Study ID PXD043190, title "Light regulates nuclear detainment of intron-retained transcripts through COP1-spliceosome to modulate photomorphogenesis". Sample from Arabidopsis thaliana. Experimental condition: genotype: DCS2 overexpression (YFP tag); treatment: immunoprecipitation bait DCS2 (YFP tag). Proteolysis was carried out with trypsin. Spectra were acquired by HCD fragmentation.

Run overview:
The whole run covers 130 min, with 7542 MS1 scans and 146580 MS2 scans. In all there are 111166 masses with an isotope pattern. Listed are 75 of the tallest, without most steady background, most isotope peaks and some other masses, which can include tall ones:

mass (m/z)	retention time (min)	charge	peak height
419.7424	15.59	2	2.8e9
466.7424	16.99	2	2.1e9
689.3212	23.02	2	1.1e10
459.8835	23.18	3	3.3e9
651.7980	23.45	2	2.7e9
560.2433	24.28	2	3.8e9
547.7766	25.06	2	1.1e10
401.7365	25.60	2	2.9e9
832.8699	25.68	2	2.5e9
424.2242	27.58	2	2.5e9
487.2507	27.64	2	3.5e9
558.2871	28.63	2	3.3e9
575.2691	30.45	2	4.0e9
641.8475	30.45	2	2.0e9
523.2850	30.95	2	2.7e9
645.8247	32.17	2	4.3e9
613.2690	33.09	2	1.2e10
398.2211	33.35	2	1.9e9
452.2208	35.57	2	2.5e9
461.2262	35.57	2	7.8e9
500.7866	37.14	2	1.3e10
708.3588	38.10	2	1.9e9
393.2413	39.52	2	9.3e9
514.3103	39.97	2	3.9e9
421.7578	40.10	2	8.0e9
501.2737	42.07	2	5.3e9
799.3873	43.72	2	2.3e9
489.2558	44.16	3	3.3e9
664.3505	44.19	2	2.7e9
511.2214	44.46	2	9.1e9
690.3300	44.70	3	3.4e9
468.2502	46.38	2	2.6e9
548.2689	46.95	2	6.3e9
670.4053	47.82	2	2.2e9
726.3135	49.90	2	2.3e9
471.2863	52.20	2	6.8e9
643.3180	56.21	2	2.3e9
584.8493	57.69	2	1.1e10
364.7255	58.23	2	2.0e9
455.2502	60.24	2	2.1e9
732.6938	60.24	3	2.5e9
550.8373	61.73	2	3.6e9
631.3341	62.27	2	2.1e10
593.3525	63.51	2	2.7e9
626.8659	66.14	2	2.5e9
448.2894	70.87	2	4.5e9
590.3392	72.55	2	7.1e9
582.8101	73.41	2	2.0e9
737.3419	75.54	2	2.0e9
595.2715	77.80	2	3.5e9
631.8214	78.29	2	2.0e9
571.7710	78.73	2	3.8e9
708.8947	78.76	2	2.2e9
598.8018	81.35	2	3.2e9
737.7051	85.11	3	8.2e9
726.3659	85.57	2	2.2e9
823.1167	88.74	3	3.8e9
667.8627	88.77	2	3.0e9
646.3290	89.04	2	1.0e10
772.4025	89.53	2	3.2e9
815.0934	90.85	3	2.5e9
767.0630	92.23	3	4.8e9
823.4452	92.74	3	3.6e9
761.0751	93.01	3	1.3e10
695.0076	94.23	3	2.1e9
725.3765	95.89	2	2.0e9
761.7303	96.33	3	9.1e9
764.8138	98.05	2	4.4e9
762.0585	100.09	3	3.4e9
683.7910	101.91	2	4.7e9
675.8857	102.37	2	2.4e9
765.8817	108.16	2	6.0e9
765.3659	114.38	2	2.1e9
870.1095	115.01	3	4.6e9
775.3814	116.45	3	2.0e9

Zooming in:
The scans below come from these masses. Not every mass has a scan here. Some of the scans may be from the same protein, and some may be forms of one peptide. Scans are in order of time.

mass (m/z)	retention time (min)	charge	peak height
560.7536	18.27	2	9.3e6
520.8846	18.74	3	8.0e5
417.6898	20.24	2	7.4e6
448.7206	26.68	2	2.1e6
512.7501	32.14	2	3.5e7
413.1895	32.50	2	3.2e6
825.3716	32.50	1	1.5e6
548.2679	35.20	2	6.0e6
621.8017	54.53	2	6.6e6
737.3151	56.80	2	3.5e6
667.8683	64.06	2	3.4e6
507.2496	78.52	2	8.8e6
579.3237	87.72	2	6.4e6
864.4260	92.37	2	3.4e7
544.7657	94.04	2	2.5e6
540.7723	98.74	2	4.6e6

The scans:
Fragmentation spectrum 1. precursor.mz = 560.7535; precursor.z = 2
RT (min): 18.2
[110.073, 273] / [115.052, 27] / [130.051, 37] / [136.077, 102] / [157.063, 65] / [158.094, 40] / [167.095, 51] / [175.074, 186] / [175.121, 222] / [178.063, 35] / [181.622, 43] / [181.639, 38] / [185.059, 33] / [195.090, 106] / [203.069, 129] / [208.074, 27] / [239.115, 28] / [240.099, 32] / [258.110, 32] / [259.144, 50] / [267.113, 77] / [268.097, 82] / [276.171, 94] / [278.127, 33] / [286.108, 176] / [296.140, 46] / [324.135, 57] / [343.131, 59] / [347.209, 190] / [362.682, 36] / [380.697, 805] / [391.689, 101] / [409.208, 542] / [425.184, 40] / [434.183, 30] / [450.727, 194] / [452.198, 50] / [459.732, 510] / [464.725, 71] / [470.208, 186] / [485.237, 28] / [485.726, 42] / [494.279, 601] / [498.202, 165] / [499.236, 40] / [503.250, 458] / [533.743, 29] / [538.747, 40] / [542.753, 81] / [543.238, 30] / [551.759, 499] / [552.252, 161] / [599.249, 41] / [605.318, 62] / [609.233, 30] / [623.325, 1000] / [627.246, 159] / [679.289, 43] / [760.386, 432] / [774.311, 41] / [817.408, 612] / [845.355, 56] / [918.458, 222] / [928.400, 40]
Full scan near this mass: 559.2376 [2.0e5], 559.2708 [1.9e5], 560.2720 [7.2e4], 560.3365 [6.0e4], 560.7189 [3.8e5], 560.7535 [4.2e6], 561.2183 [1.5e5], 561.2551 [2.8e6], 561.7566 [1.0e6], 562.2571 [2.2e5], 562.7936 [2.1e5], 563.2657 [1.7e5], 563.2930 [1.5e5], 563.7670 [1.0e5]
Interpreted peaks: {"imm. H": 110.073, "y1-NH3": 158.094, "internal-GH-CO": 167.095, "a2": 175.074, "y1": 175.121, "b2-H2O": 185.059, "internal-GH": 195.090, "b2": 203.069, "y2-NH3": 259.144, "internal-HE": 267.113, "y2": 276.171, "internal-TGH-H2O": 278.127, "b3-H2O": 286.108, "internal-TGH": 296.140, "internal-GHE": 324.135, "b4-H2O": 343.131, "y3": 347.209, "y6²⁺": 380.697, "y7²⁺": 409.208, "internal-TGHE": 425.184, "y8-H2O²⁺": 450.727, "y8²⁺": 459.732, "a5": 470.208, "y4": 494.279, "b5": 498.202, "y9²⁺": 503.250, "parent-H2O²⁺": 551.759, "parent-NH3²⁺": 552.252, "a6": 599.249, "y5-H2O": 605.318, "b6-H2O": 609.233, "y5": 623.325, "b6": 627.246, "y6": 760.386, "b7": 774.311, "y7": 817.408, "b8": 845.355, "y8": 918.458, "b9-H2O": 928.400}
Putative peptide: DSTGHEFATR
Certainty: very high, 99%

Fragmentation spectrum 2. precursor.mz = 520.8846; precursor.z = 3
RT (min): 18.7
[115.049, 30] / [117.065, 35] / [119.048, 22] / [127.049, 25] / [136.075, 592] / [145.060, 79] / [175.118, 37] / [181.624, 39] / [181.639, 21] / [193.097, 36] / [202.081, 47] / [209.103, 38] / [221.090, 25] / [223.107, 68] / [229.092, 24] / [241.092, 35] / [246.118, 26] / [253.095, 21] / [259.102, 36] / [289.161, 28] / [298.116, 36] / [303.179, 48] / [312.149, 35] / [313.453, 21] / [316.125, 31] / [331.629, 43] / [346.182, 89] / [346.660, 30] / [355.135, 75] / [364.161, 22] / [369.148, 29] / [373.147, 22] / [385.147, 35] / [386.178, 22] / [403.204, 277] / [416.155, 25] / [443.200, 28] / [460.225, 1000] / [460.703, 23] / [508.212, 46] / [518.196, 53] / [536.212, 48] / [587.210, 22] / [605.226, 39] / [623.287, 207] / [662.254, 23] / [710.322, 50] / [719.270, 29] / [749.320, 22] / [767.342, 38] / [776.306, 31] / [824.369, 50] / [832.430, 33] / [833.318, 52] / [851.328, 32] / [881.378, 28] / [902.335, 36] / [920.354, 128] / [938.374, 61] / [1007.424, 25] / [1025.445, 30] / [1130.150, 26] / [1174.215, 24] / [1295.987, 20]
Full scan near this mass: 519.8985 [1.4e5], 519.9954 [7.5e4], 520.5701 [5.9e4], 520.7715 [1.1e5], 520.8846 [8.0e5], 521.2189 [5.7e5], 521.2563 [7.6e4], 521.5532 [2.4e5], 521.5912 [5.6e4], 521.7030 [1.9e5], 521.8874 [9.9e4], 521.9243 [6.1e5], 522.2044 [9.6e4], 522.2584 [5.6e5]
Interpreted peaks: {"internal-GG": 115.049, "a2": 117.065, "b2-H2O": 127.049, "imm. Y": 136.075, "b2": 145.060, "y1": 175.118, "internal-GY-CO": 193.097, "b3": 202.081, "internal-GY": 221.090, "internal-GGGG": 229.092, "b4-H2O": 241.092, "b4": 259.102, "y3": 289.161, "b5-H2O": 298.116, "y7²⁺": 312.149, "b5": 316.125, "y4": 346.182, "y8-H2O²⁺": 346.660, "b6-H2O": 355.135, "b6": 373.147, "y5-NH3": 386.178, "y5": 403.204, "y6-NH3": 443.200, "y6": 460.225, "y12-H2O²⁺": 460.703, "a7": 508.212, "b7-H2O": 518.196, "b7": 536.212, "b8-H2O": 605.226, "y7": 623.287, "b9-H2O": 662.254, "y8": 710.322, "b10-H2O": 719.270, "y9-H2O": 749.320, "y9": 767.342, "b11-H2O": 776.306, "y10": 824.369, "b12-H2O": 833.318, "b12": 851.328, "y11": 881.378, "b13-H2O": 920.354, "b13": 938.374, "y13-H2O": 1007.424, "y13": 1025.445}
Putative peptide: SGGGGGYSGGGGSYGGGGGR
Certainty: very high, 99%

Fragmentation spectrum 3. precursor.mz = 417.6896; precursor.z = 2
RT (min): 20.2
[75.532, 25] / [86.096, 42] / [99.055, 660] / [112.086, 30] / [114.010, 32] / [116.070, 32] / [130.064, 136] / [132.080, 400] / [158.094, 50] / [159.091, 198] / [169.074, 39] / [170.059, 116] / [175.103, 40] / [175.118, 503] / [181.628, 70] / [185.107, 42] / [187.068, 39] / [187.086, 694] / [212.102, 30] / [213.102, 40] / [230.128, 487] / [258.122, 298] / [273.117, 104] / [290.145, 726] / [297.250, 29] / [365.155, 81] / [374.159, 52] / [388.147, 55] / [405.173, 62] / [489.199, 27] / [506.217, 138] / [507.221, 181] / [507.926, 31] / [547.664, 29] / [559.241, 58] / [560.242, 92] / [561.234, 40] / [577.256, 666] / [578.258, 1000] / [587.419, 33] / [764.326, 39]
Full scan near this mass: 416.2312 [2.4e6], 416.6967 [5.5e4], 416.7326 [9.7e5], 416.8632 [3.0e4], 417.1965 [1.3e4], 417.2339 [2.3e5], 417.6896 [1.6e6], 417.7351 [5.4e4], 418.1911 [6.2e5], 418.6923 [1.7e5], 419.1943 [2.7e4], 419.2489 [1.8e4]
Interpreted peaks: {"imm. R-NH3": 112.086, "y1-NH3": 158.094, "imm. W": 159.091, "y1": 175.118, "a2": 230.128, "b2": 258.122, "y2-NH3": 273.117, "y2": 290.145, "y3-NH3": 388.147, "y3": 405.173, "y4": 506.217, "y5-H2O": 559.241, "y5": 577.256}
Putative peptide: AWATDDR
Certainty: very high, 99%

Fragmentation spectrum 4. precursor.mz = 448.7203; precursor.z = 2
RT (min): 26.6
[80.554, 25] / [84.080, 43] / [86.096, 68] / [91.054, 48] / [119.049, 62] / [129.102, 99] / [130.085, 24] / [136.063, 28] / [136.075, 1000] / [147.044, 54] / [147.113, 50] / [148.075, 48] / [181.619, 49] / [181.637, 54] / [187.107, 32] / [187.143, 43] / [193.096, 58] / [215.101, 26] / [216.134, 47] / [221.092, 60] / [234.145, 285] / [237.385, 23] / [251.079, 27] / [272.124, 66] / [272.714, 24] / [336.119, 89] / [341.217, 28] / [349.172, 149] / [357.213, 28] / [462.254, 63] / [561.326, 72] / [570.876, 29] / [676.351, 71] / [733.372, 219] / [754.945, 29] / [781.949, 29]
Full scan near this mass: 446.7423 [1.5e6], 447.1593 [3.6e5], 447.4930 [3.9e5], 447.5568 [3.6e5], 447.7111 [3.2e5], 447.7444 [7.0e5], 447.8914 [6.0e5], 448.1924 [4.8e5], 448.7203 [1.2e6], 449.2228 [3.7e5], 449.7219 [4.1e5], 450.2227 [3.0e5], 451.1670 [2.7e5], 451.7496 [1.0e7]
Interpreted peaks: {"imm. K-NH3": 84.080, "imm. L/I": 86.096, "y1-H2O": 129.102, "y1-NH3": 130.085, "imm. Y": 136.075, "y1": 147.113, "internal-DV-CO": 187.107, "a2": 193.096, "internal-DV": 215.101, "y2-H2O": 216.134, "b2": 221.092, "y2": 234.145, "internal-GDV": 272.124, "b3": 336.119, "y3": 349.172, "y4": 462.254, "y5": 561.326, "y6": 676.351, "y7": 733.372}
Putative peptide: YGDVIDSK
Certainty: very high, 99%

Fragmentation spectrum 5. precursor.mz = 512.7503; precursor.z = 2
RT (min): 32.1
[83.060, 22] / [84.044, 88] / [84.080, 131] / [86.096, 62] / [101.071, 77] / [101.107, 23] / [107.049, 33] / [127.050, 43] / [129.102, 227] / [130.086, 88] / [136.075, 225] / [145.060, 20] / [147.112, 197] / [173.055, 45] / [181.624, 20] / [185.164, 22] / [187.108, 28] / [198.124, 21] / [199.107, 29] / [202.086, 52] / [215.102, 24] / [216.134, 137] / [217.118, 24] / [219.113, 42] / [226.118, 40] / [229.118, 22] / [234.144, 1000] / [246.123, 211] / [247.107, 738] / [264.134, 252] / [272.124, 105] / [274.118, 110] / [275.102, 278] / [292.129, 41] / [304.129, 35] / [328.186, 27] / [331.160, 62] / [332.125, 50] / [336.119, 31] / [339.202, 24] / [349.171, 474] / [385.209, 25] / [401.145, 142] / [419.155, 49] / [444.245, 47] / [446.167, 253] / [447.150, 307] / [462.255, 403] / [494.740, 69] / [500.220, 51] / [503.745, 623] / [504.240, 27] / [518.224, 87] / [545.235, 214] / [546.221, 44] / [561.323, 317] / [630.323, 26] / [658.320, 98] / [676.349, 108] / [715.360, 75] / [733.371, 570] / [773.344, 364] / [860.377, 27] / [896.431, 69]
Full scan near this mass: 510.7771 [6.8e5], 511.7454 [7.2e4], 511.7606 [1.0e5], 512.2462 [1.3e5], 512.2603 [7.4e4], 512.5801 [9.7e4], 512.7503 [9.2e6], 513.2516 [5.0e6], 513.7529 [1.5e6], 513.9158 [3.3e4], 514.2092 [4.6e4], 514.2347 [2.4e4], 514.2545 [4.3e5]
Against scan 4, the neutral mass is about 128.06 Da heavier. The peaks in common include that scan's y1, y2, y3, y4, y5, y6 and y7.
Interpreted peaks: {"imm. Q-NH3": 84.044, "imm. K-NH3": 84.080, "imm. L/I": 86.096, "a1": 101.071, "imm. K": 101.107, "y1-H2O": 129.102, "y1-NH3": 130.086, "imm. Y": 136.075, "internal-GD-CO": 145.060, "y1": 147.112, "internal-GD": 173.055, "internal-DV-CO": 187.108, "internal-DV": 215.102, "y2-H2O": 216.134, "y2-NH3": 217.118, "internal-ID": 229.118, "y2": 234.144, "a2": 264.134, "internal-GDV": 272.124, "b2-H2O": 274.118, "b2-NH3": 275.102, "b2": 292.129, "internal-DVI": 328.186, "y3-H2O": 331.160, "b3-NH3": 332.125, "internal-YGD": 336.119, "y3": 349.171, "internal-GDVI": 385.209, "y4-H2O": 444.245, "b4-H2O": 446.167, "b4-NH3": 447.150, "y4": 462.255, "parent-H2O²⁺": 503.745, "parent-NH3²⁺": 504.240, "b5-H2O": 545.235, "b5-NH3": 546.221, "y5": 561.323, "b6-H2O": 658.320, "y6": 676.349, "y7-H2O": 715.360, "y7": 733.371, "b7-H2O": 773.344, "b8-H2O": 860.377, "y8": 896.431}
Putative peptide: QYGDVIDSK
Certainty: very high, 99%

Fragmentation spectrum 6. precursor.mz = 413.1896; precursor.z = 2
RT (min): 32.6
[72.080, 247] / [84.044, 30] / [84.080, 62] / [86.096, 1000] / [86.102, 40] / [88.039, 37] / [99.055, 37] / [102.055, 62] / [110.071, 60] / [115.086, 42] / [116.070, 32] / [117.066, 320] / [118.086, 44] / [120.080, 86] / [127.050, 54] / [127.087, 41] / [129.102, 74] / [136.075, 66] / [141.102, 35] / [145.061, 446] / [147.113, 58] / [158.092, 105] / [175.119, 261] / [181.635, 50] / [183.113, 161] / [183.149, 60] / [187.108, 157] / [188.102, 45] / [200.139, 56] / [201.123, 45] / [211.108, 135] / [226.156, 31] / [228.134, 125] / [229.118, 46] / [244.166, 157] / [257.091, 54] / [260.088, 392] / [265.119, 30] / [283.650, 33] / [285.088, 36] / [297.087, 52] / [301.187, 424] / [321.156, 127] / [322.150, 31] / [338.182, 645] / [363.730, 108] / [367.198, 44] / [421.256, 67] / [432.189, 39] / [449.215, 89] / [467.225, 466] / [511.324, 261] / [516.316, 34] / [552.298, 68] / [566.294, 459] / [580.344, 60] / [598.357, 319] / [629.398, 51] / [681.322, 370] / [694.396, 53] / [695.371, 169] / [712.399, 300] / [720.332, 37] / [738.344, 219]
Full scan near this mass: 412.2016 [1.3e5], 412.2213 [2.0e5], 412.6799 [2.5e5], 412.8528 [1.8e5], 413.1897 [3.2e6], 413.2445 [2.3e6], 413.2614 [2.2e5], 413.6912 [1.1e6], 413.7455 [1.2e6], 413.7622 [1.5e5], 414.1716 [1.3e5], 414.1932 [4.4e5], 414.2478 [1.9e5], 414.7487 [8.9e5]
Interpreted peaks: {"imm. V": 72.080, "imm. E-H2O": 84.044, "imm. D": 88.039, "imm. E": 102.055, "a2": 117.066, "b2-H2O": 127.050, "imm. Y": 136.075, "b2": 145.061, "y1-NH3": 158.092, "y1": 175.119, "internal-VE-CO": 201.123, "internal-VE-H2O": 211.108, "internal-VE": 229.118, "b3": 260.088, "y4²⁺": 283.650, "y2-NH3": 321.156, "y2": 338.182, "y3-H2O": 449.215, "y3": 467.225, "y4": 566.294, "y5": 681.322, "y6-H2O": 720.332, "y6": 738.344}
Putative peptide: SGDVEYR
Certainty: very high, 99%

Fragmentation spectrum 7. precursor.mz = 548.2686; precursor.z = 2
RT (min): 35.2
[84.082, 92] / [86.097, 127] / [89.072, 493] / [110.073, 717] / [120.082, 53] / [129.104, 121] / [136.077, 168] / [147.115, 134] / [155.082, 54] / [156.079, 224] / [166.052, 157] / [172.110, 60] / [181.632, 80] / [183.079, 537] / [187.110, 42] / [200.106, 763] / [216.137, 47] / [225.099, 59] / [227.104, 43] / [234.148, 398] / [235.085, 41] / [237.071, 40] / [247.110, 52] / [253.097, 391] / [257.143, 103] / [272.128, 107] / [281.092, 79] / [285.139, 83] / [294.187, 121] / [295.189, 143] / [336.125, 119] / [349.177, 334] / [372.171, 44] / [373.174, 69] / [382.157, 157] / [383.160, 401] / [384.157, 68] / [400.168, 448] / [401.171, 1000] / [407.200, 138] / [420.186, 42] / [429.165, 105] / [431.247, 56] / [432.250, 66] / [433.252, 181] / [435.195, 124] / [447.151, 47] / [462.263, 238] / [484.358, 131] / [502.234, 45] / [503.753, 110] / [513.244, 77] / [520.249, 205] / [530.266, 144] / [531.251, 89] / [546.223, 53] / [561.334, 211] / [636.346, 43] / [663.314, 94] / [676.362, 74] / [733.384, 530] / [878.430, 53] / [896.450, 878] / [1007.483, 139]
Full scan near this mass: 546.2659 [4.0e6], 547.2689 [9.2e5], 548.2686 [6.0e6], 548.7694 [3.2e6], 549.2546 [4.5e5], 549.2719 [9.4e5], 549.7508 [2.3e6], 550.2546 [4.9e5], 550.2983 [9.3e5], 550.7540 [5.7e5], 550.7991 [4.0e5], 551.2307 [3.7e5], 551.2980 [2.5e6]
Relative to scan 5, the neutral mass is about 71.04 Da heavier. The peaks in common include that scan's y1, y2, y3, y4, y5, y6, y7 and y8.
Interpreted peaks: {"imm. K-NH3": 84.082, "imm. L/I": 86.097, "y1-H2O": 129.104, "imm. Y": 136.077, "y1": 147.115, "a2": 172.110, "b2-NH3": 183.079, "b2": 200.106, "y2-H2O": 216.137, "y2": 234.148, "internal-GDV": 272.128, "internal-YGD": 336.125, "y3": 349.177, "internal-YGDV": 435.195, "y4": 462.263, "y9-H2O²⁺": 503.753, "y5": 561.334, "y6": 676.362, "y7": 733.384, "y8-H2O": 878.430, "y8": 896.450, "y9-NH3": 1007.483}
Putative peptide: AQYGDVIDSK
Certainty: very high, 99%

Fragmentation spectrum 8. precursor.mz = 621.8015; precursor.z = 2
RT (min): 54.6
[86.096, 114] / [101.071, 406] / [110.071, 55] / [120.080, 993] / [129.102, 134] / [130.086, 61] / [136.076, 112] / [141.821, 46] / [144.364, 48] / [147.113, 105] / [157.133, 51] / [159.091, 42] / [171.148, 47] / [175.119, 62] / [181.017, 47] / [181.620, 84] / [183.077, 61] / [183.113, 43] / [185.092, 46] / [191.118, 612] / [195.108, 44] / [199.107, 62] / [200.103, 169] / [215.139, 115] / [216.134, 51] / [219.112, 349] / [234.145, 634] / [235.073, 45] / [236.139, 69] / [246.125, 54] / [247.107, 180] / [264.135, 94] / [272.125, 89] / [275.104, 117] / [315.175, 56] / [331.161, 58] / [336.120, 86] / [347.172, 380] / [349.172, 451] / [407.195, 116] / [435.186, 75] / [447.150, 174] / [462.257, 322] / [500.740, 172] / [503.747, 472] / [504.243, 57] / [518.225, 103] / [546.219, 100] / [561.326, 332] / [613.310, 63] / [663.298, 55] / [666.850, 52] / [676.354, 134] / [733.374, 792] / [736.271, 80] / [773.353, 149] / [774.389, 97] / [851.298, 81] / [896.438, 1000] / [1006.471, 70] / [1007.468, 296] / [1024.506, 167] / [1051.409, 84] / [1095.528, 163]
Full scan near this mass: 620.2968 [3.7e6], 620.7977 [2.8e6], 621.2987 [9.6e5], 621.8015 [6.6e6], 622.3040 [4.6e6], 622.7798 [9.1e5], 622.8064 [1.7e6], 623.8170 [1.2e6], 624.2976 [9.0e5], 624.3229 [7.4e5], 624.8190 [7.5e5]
Against scan 7, this peptide measures about 147.07 Da heavier. Shared peaks include scan 7's y1, y2, y3, y4, y5, y6, y7 and y8. Moved by the same mass: scan 7's b2 to 347.172 (b3 here).
Interpreted peaks: {"imm. L/I": 86.096, "imm. Q": 101.071, "imm. F": 120.080, "y1-H2O": 129.102, "y1-NH3": 130.086, "imm. Y": 136.076, "y1": 147.113, "a2": 191.118, "internal-AQ": 200.103, "y2-H2O": 216.134, "b2": 219.112, "y2": 234.145, "internal-GDV": 272.125, "y3-H2O": 331.161, "internal-YGD": 336.120, "b3": 347.172, "y3": 349.172, "internal-YGDV": 435.186, "y4": 462.257, "y9-H2O²⁺": 503.747, "y9-NH3²⁺": 504.243, "y5": 561.326, "y6": 676.354, "y7": 733.374, "y8": 896.438, "y9-NH3": 1007.468, "y9": 1024.506, "y10": 1095.528}
Putative peptide: FAQYGDVIDSK
Certainty: very high, 99%

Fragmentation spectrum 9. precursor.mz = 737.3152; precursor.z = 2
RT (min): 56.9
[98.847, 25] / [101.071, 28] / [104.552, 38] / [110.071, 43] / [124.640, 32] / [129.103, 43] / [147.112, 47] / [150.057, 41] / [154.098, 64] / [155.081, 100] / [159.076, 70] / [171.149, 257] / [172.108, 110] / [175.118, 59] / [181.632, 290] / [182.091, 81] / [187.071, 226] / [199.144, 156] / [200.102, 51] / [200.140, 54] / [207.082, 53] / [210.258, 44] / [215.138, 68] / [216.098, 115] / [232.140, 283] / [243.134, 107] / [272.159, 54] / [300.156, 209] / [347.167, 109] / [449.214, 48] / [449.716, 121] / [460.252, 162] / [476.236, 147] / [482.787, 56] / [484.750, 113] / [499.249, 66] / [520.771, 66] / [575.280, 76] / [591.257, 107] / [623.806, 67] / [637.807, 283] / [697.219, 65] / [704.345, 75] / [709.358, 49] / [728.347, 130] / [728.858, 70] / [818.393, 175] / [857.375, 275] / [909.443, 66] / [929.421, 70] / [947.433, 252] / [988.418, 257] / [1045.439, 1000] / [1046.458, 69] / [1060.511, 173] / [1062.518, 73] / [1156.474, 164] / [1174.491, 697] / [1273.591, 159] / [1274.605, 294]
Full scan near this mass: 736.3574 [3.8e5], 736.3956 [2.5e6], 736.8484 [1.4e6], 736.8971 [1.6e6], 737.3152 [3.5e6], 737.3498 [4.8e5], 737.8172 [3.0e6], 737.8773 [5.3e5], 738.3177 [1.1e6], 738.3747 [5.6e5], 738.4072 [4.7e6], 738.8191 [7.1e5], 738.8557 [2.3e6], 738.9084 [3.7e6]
Interpreted peaks: {"imm. Q": 101.071, "a2": 159.076, "y1": 175.118, "b2": 187.071, "internal-IE-CO": 215.138, "y2": 232.140, "internal-IE": 243.134, "a3": 272.159, "b3": 300.156, "y3": 347.167, "y4": 460.252, "y5": 575.280, "y8": 857.375, "y9": 988.418, "y10": 1045.439, "y11-H2O": 1156.474}
Putative peptide: DAIEGMN[Ammonia-loss]GQDLDGR
Certainty: low, 55%
Other possibilities: DAIEGMNGQ[Ammonia-loss]DLDGR, very low, 20%
Same sequence; the site is what is uncertain.

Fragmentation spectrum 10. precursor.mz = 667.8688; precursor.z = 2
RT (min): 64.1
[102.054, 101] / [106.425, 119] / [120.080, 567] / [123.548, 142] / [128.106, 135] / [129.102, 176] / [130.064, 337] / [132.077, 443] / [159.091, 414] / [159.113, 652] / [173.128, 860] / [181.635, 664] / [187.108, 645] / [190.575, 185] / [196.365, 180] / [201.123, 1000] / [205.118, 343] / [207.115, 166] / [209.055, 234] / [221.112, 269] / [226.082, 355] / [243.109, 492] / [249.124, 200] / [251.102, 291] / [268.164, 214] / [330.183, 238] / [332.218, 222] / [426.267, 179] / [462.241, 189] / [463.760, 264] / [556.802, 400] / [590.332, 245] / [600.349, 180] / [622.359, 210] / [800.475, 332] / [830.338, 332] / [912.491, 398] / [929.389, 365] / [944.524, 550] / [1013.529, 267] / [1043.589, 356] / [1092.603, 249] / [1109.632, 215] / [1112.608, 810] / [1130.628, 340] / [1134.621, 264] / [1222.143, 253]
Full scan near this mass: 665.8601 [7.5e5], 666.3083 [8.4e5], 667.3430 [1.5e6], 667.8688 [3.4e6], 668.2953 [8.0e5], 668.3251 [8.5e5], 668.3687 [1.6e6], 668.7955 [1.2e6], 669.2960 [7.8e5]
Interpreted peaks: {"imm. F": 120.080, "a2": 173.128, "y2-H2O": 187.108, "b2": 201.123, "y2": 205.118, "internal-TF": 249.124, "b3-H2O": 330.183, "b4": 462.241, "b9-H2O²⁺": 463.760, "b11-H2O²⁺": 556.802, "b5": 590.332, "b7": 800.475, "b9": 944.524, "b10": 1043.589, "b11-H2O": 1112.608, "b11": 1130.628, "y11": 1134.621}
Putative peptide: VTFNKPIGSVSVS
Certainty: very high, 99%

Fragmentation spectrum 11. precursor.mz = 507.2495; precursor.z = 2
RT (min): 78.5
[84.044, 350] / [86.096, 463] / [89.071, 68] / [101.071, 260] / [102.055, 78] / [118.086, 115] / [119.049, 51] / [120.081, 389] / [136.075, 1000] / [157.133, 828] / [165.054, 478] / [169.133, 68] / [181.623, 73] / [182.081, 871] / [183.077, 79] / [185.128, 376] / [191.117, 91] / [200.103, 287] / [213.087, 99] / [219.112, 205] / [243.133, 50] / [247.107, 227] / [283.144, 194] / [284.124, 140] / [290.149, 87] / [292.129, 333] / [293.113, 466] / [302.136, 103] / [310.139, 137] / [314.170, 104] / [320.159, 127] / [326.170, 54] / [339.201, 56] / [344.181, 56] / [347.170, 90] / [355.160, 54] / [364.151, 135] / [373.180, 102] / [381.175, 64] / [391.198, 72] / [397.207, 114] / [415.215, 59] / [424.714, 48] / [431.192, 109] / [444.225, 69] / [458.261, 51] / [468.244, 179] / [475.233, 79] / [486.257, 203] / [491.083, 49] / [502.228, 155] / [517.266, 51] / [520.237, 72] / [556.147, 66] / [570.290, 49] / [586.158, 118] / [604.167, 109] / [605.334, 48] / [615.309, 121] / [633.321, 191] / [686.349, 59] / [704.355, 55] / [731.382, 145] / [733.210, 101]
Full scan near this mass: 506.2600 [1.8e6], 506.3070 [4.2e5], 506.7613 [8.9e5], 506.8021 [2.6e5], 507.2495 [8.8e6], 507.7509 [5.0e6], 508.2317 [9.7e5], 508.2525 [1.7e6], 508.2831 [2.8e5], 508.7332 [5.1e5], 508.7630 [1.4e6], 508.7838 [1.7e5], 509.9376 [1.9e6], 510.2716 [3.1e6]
Interpreted peaks: {"imm. E-H2O": 84.044, "imm. L/I": 86.096, "imm. Q": 101.071, "imm. E": 102.055, "imm. F": 120.081, "imm. Y": 136.075, "a2": 157.133, "y1": 182.081, "b2": 185.128, "internal-AF-CO": 191.117, "internal-AQ": 200.103, "internal-AF": 219.112, "internal-LE": 243.133, "internal-ETA-H2O": 284.124, "internal-AFA": 290.149, "y2-H2O": 292.129, "y2-NH3": 293.113, "internal-ETA": 302.136, "y2": 310.139, "b3": 314.170, "internal-TAF": 320.159, "internal-LET-H2O": 326.170, "internal-LET": 344.181, "internal-FAQ": 347.170, "y3-NH3": 364.151, "y3": 381.175, "internal-TAFA": 391.198, "b4-H2O": 397.207, "b4": 415.215, "a5": 458.261, "b5-H2O": 468.244, "b5": 486.257, "b6-H2O": 615.309, "b6": 633.321, "b7-H2O": 686.349, "b7": 704.355}
Putative peptide: ALETAFAQY
Certainty: very high, 99%

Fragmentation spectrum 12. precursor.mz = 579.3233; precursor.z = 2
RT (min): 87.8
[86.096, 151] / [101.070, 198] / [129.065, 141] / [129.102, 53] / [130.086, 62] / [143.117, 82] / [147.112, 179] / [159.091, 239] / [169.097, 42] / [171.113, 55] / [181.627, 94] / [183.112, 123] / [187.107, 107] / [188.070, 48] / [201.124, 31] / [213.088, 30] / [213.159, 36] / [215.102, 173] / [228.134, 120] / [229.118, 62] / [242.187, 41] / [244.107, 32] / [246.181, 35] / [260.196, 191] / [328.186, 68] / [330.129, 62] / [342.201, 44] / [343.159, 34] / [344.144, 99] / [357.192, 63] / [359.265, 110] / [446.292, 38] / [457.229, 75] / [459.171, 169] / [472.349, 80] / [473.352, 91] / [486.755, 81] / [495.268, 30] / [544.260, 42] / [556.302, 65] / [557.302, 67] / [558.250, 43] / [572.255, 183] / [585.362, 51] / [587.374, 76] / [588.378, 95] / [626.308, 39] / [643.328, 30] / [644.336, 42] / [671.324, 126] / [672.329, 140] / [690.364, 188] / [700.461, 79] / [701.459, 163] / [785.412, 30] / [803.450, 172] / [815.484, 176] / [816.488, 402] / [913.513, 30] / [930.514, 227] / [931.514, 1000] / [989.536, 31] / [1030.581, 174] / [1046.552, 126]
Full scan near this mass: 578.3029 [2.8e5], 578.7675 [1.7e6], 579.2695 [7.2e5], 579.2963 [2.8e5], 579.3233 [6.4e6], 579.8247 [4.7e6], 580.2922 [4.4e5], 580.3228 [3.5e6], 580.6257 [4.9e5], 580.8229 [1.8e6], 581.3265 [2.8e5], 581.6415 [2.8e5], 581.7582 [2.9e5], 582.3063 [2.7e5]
Interpreted peaks: {"imm. L/I": 86.096, "a2": 101.070, "b2": 129.065, "y1-H2O": 129.102, "y1-NH3": 130.086, "y1": 147.112, "b3": 228.134, "y2-H2O": 242.187, "y2": 260.196, "internal-DLV": 328.186, "internal-VDD": 330.129, "internal-LDL": 342.201, "b4": 343.159, "internal-DDL": 344.144, "y3": 359.265, "internal-DLDL": 457.229, "internal-DDLD": 459.171, "y4": 472.349, "y5": 587.374, "y6": 700.461, "y7": 815.484, "y8": 930.514}
Putative peptide: GAVDDLDLVIK
Certainty: very high, 99%
Likely co-fragmented peptide: LGWIDESIVK (2+, m/z 580.32): b2 171.113, y2 246.181, b3 357.192, y4 446.292, y6 690.364, y7 803.450, y9 1046.552

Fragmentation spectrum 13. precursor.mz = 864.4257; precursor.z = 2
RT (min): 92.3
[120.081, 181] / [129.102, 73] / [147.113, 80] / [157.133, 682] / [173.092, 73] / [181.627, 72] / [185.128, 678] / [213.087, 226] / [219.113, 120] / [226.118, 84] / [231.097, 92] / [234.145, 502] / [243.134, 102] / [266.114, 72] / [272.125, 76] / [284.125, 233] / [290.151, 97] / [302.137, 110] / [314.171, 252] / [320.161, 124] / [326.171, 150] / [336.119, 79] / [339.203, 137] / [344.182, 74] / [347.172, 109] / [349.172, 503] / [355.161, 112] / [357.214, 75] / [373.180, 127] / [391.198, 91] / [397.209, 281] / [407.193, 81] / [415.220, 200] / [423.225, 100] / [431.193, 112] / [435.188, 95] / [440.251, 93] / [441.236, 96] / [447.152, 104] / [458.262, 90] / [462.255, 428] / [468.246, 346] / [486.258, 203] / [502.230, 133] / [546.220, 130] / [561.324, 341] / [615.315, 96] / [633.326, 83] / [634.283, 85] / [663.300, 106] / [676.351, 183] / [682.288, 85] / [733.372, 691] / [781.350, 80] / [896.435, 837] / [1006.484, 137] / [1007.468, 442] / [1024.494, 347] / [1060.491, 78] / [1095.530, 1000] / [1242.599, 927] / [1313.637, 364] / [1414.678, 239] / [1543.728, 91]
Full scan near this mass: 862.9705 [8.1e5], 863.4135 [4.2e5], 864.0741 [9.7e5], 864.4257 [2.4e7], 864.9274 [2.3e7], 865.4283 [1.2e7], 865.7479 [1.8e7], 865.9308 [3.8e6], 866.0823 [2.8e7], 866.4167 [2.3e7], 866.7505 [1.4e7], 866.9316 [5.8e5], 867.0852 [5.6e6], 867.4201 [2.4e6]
Relative to scan 8, the neutral mass is about 485.25 Da heavier. Recurring here: that scan's y3, y4, y5, y6, y7, y8, y9 and y10.
Interpreted peaks: {"imm. F": 120.081, "y1-H2O": 129.102, "y1": 147.113, "a2": 157.133, "internal-TA": 173.092, "b2": 185.128, "internal-ET-H2O": 213.087, "internal-AF": 219.113, "internal-ET": 231.097, "y2": 234.145, "internal-LE": 243.134, "internal-GDV": 272.125, "internal-ETA-H2O": 284.125, "internal-AFA": 290.151, "internal-ETA": 302.137, "b3": 314.171, "internal-TAF": 320.161, "internal-LET-H2O": 326.171, "internal-YGD": 336.119, "internal-LET": 344.182, "internal-FAQ": 347.172, "y3": 349.172, "internal-TAFA": 391.198, "b4-H2O": 397.209, "b4": 415.220, "internal-YGDV": 435.188, "a5": 458.262, "y4": 462.255, "b5-H2O": 468.246, "b5": 486.258, "y5": 561.324, "b6-H2O": 615.315, "b6": 633.326, "y6": 676.351, "y7": 733.372, "y8": 896.435, "y9-H2O": 1006.484, "y9-NH3": 1007.468, "y9": 1024.494, "y10": 1095.530, "y11": 1242.599, "y12": 1313.637, "y13": 1414.678, "y14": 1543.728}
Putative peptide: ALETAFAQYGDVIDSK
Certainty: very high, 99%

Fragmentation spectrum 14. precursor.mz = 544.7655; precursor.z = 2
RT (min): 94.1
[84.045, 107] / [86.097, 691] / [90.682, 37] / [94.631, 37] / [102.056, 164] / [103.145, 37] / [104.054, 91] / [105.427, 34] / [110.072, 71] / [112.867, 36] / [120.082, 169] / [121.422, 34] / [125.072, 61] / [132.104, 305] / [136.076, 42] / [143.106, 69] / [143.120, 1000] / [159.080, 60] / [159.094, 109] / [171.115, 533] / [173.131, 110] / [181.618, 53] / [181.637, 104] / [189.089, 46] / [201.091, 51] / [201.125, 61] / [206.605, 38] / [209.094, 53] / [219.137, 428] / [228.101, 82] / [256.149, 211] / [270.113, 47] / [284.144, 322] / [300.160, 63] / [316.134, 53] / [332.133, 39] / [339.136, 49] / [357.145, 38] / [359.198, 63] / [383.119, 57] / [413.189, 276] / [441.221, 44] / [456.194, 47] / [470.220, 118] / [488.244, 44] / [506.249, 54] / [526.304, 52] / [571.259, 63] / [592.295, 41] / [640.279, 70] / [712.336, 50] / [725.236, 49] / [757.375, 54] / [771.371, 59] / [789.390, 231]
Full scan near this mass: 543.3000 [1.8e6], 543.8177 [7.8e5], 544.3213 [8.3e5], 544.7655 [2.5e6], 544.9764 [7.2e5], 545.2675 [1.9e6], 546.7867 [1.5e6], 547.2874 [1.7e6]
Interpreted peaks: {"imm. E-H2O": 84.045, "imm. L/I": 86.097, "imm. E": 102.056, "y1": 132.104, "a2": 143.120, "internal-GT": 159.080, "imm. W": 159.094, "b2": 171.115, "internal-TS": 189.089, "y2-H2O": 201.125, "y2": 219.137, "internal-PW-CO": 256.149, "internal-PW": 284.144, "b3": 300.160, "internal-WE": 316.134, "y4-H2O": 359.198, "internal-EPW": 413.189, "y5-H2O": 488.244, "y5": 506.249, "internal-PWEGT": 571.259, "b6": 712.336, "y7-H2O": 771.371, "y7": 789.390}
Putative peptide: GLEPWEGTSL
Certainty: very high, 99%

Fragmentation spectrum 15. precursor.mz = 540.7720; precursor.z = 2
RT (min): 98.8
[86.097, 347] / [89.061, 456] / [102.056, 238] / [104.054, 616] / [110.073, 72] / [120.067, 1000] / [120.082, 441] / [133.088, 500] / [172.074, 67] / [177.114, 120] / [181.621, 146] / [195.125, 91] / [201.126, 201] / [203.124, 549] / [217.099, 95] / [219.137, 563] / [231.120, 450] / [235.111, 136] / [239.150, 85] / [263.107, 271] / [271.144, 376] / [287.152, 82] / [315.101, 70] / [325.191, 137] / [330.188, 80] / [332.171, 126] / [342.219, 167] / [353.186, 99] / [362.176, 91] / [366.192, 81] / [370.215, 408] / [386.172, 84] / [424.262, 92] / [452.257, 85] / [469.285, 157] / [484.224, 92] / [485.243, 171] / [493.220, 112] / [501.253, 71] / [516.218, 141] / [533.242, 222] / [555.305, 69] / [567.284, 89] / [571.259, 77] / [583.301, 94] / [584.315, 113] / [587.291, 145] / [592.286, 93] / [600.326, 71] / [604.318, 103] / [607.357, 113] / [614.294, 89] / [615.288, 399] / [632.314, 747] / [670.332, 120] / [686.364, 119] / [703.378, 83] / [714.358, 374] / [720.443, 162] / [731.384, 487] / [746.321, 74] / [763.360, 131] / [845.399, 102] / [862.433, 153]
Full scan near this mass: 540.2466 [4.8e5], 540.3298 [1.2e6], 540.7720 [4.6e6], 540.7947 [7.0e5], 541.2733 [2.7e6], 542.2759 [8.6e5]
Interpreted peaks: {"y1-H2O": 102.056, "imm. M": 104.054, "y1": 120.067, "imm. F": 120.082, "internal-GN": 172.074, "y2-H2O": 201.126, "internal-VM-CO": 203.124, "y2": 219.137, "internal-VM": 231.120, "a2": 235.111, "b2": 263.107, "internal-VGN": 271.144, "internal-VVM": 330.188, "y3-H2O": 332.171, "b3": 362.176, "internal-VGNV": 370.215, "internal-DVGN": 386.172, "b5-NH3": 516.218, "b5": 533.242, "a6": 604.318, "b6-NH3": 615.288, "b6": 632.314, "b7-NH3": 714.358, "b7": 731.384, "b8-NH3": 845.399, "b8": 862.433}
Putative peptide: FDVGNVVMVT
Certainty: very high, 99%

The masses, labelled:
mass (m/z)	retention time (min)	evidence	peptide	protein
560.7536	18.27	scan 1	DSTGHEFATR	RPS4D (or a close relative)
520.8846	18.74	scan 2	SGGGGGYSGGGGSYGGGGGR	RBG7
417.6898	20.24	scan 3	AWATDDR	RBG7
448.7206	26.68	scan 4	YGDVIDSK	RBG7
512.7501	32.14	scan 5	QYGDVIDSK	RBG7
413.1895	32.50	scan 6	SGDVEYR	RBG7
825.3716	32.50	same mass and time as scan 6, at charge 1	SGDVEYR	RBG7
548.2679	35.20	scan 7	AQYGDVIDSK	RBG7
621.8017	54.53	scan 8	FAQYGDVIDSK	RBG7
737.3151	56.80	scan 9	DAIEGMN[Ammonia-loss]GQDLDGR (uncertain)	RBG7, if the peptide is right
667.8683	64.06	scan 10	VTFNKPIGSVSVS	SDC
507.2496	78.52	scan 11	ALETAFAQY	RBG7
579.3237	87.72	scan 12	GAVDDLDLVIK	SDC
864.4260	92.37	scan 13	ALETAFAQYGDVIDSK	RBG7
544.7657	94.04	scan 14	GLEPWEGTSL	OSCA3.1
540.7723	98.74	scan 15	FDVGNVVMVT	RPS4D (or a close relative)

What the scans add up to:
- Scans 1 and 15: 2 peptides of Small ribosomal subunit protein eS4x (RPS4D, Q8VYK6). These scans cover residues 175-184 and 212-221 of its 262 residues. Each could also come from a close relative.
- Scans 2, 3, 4, 5, 6, 7, 8, 11 and 13: 9 peptides of Glycine-rich RNA-binding protein 7 (RBG7, Q03250). These scans cover residues 3-9, 16-38 and 105-124 of its 176 residues. Scan 9 may belong here too.
- Scans 10 and 12: 2 peptides of Serine decarboxylase (SDC, Q9MA74). These scans cover residues 255-265 and 299-311 of its 482 residues.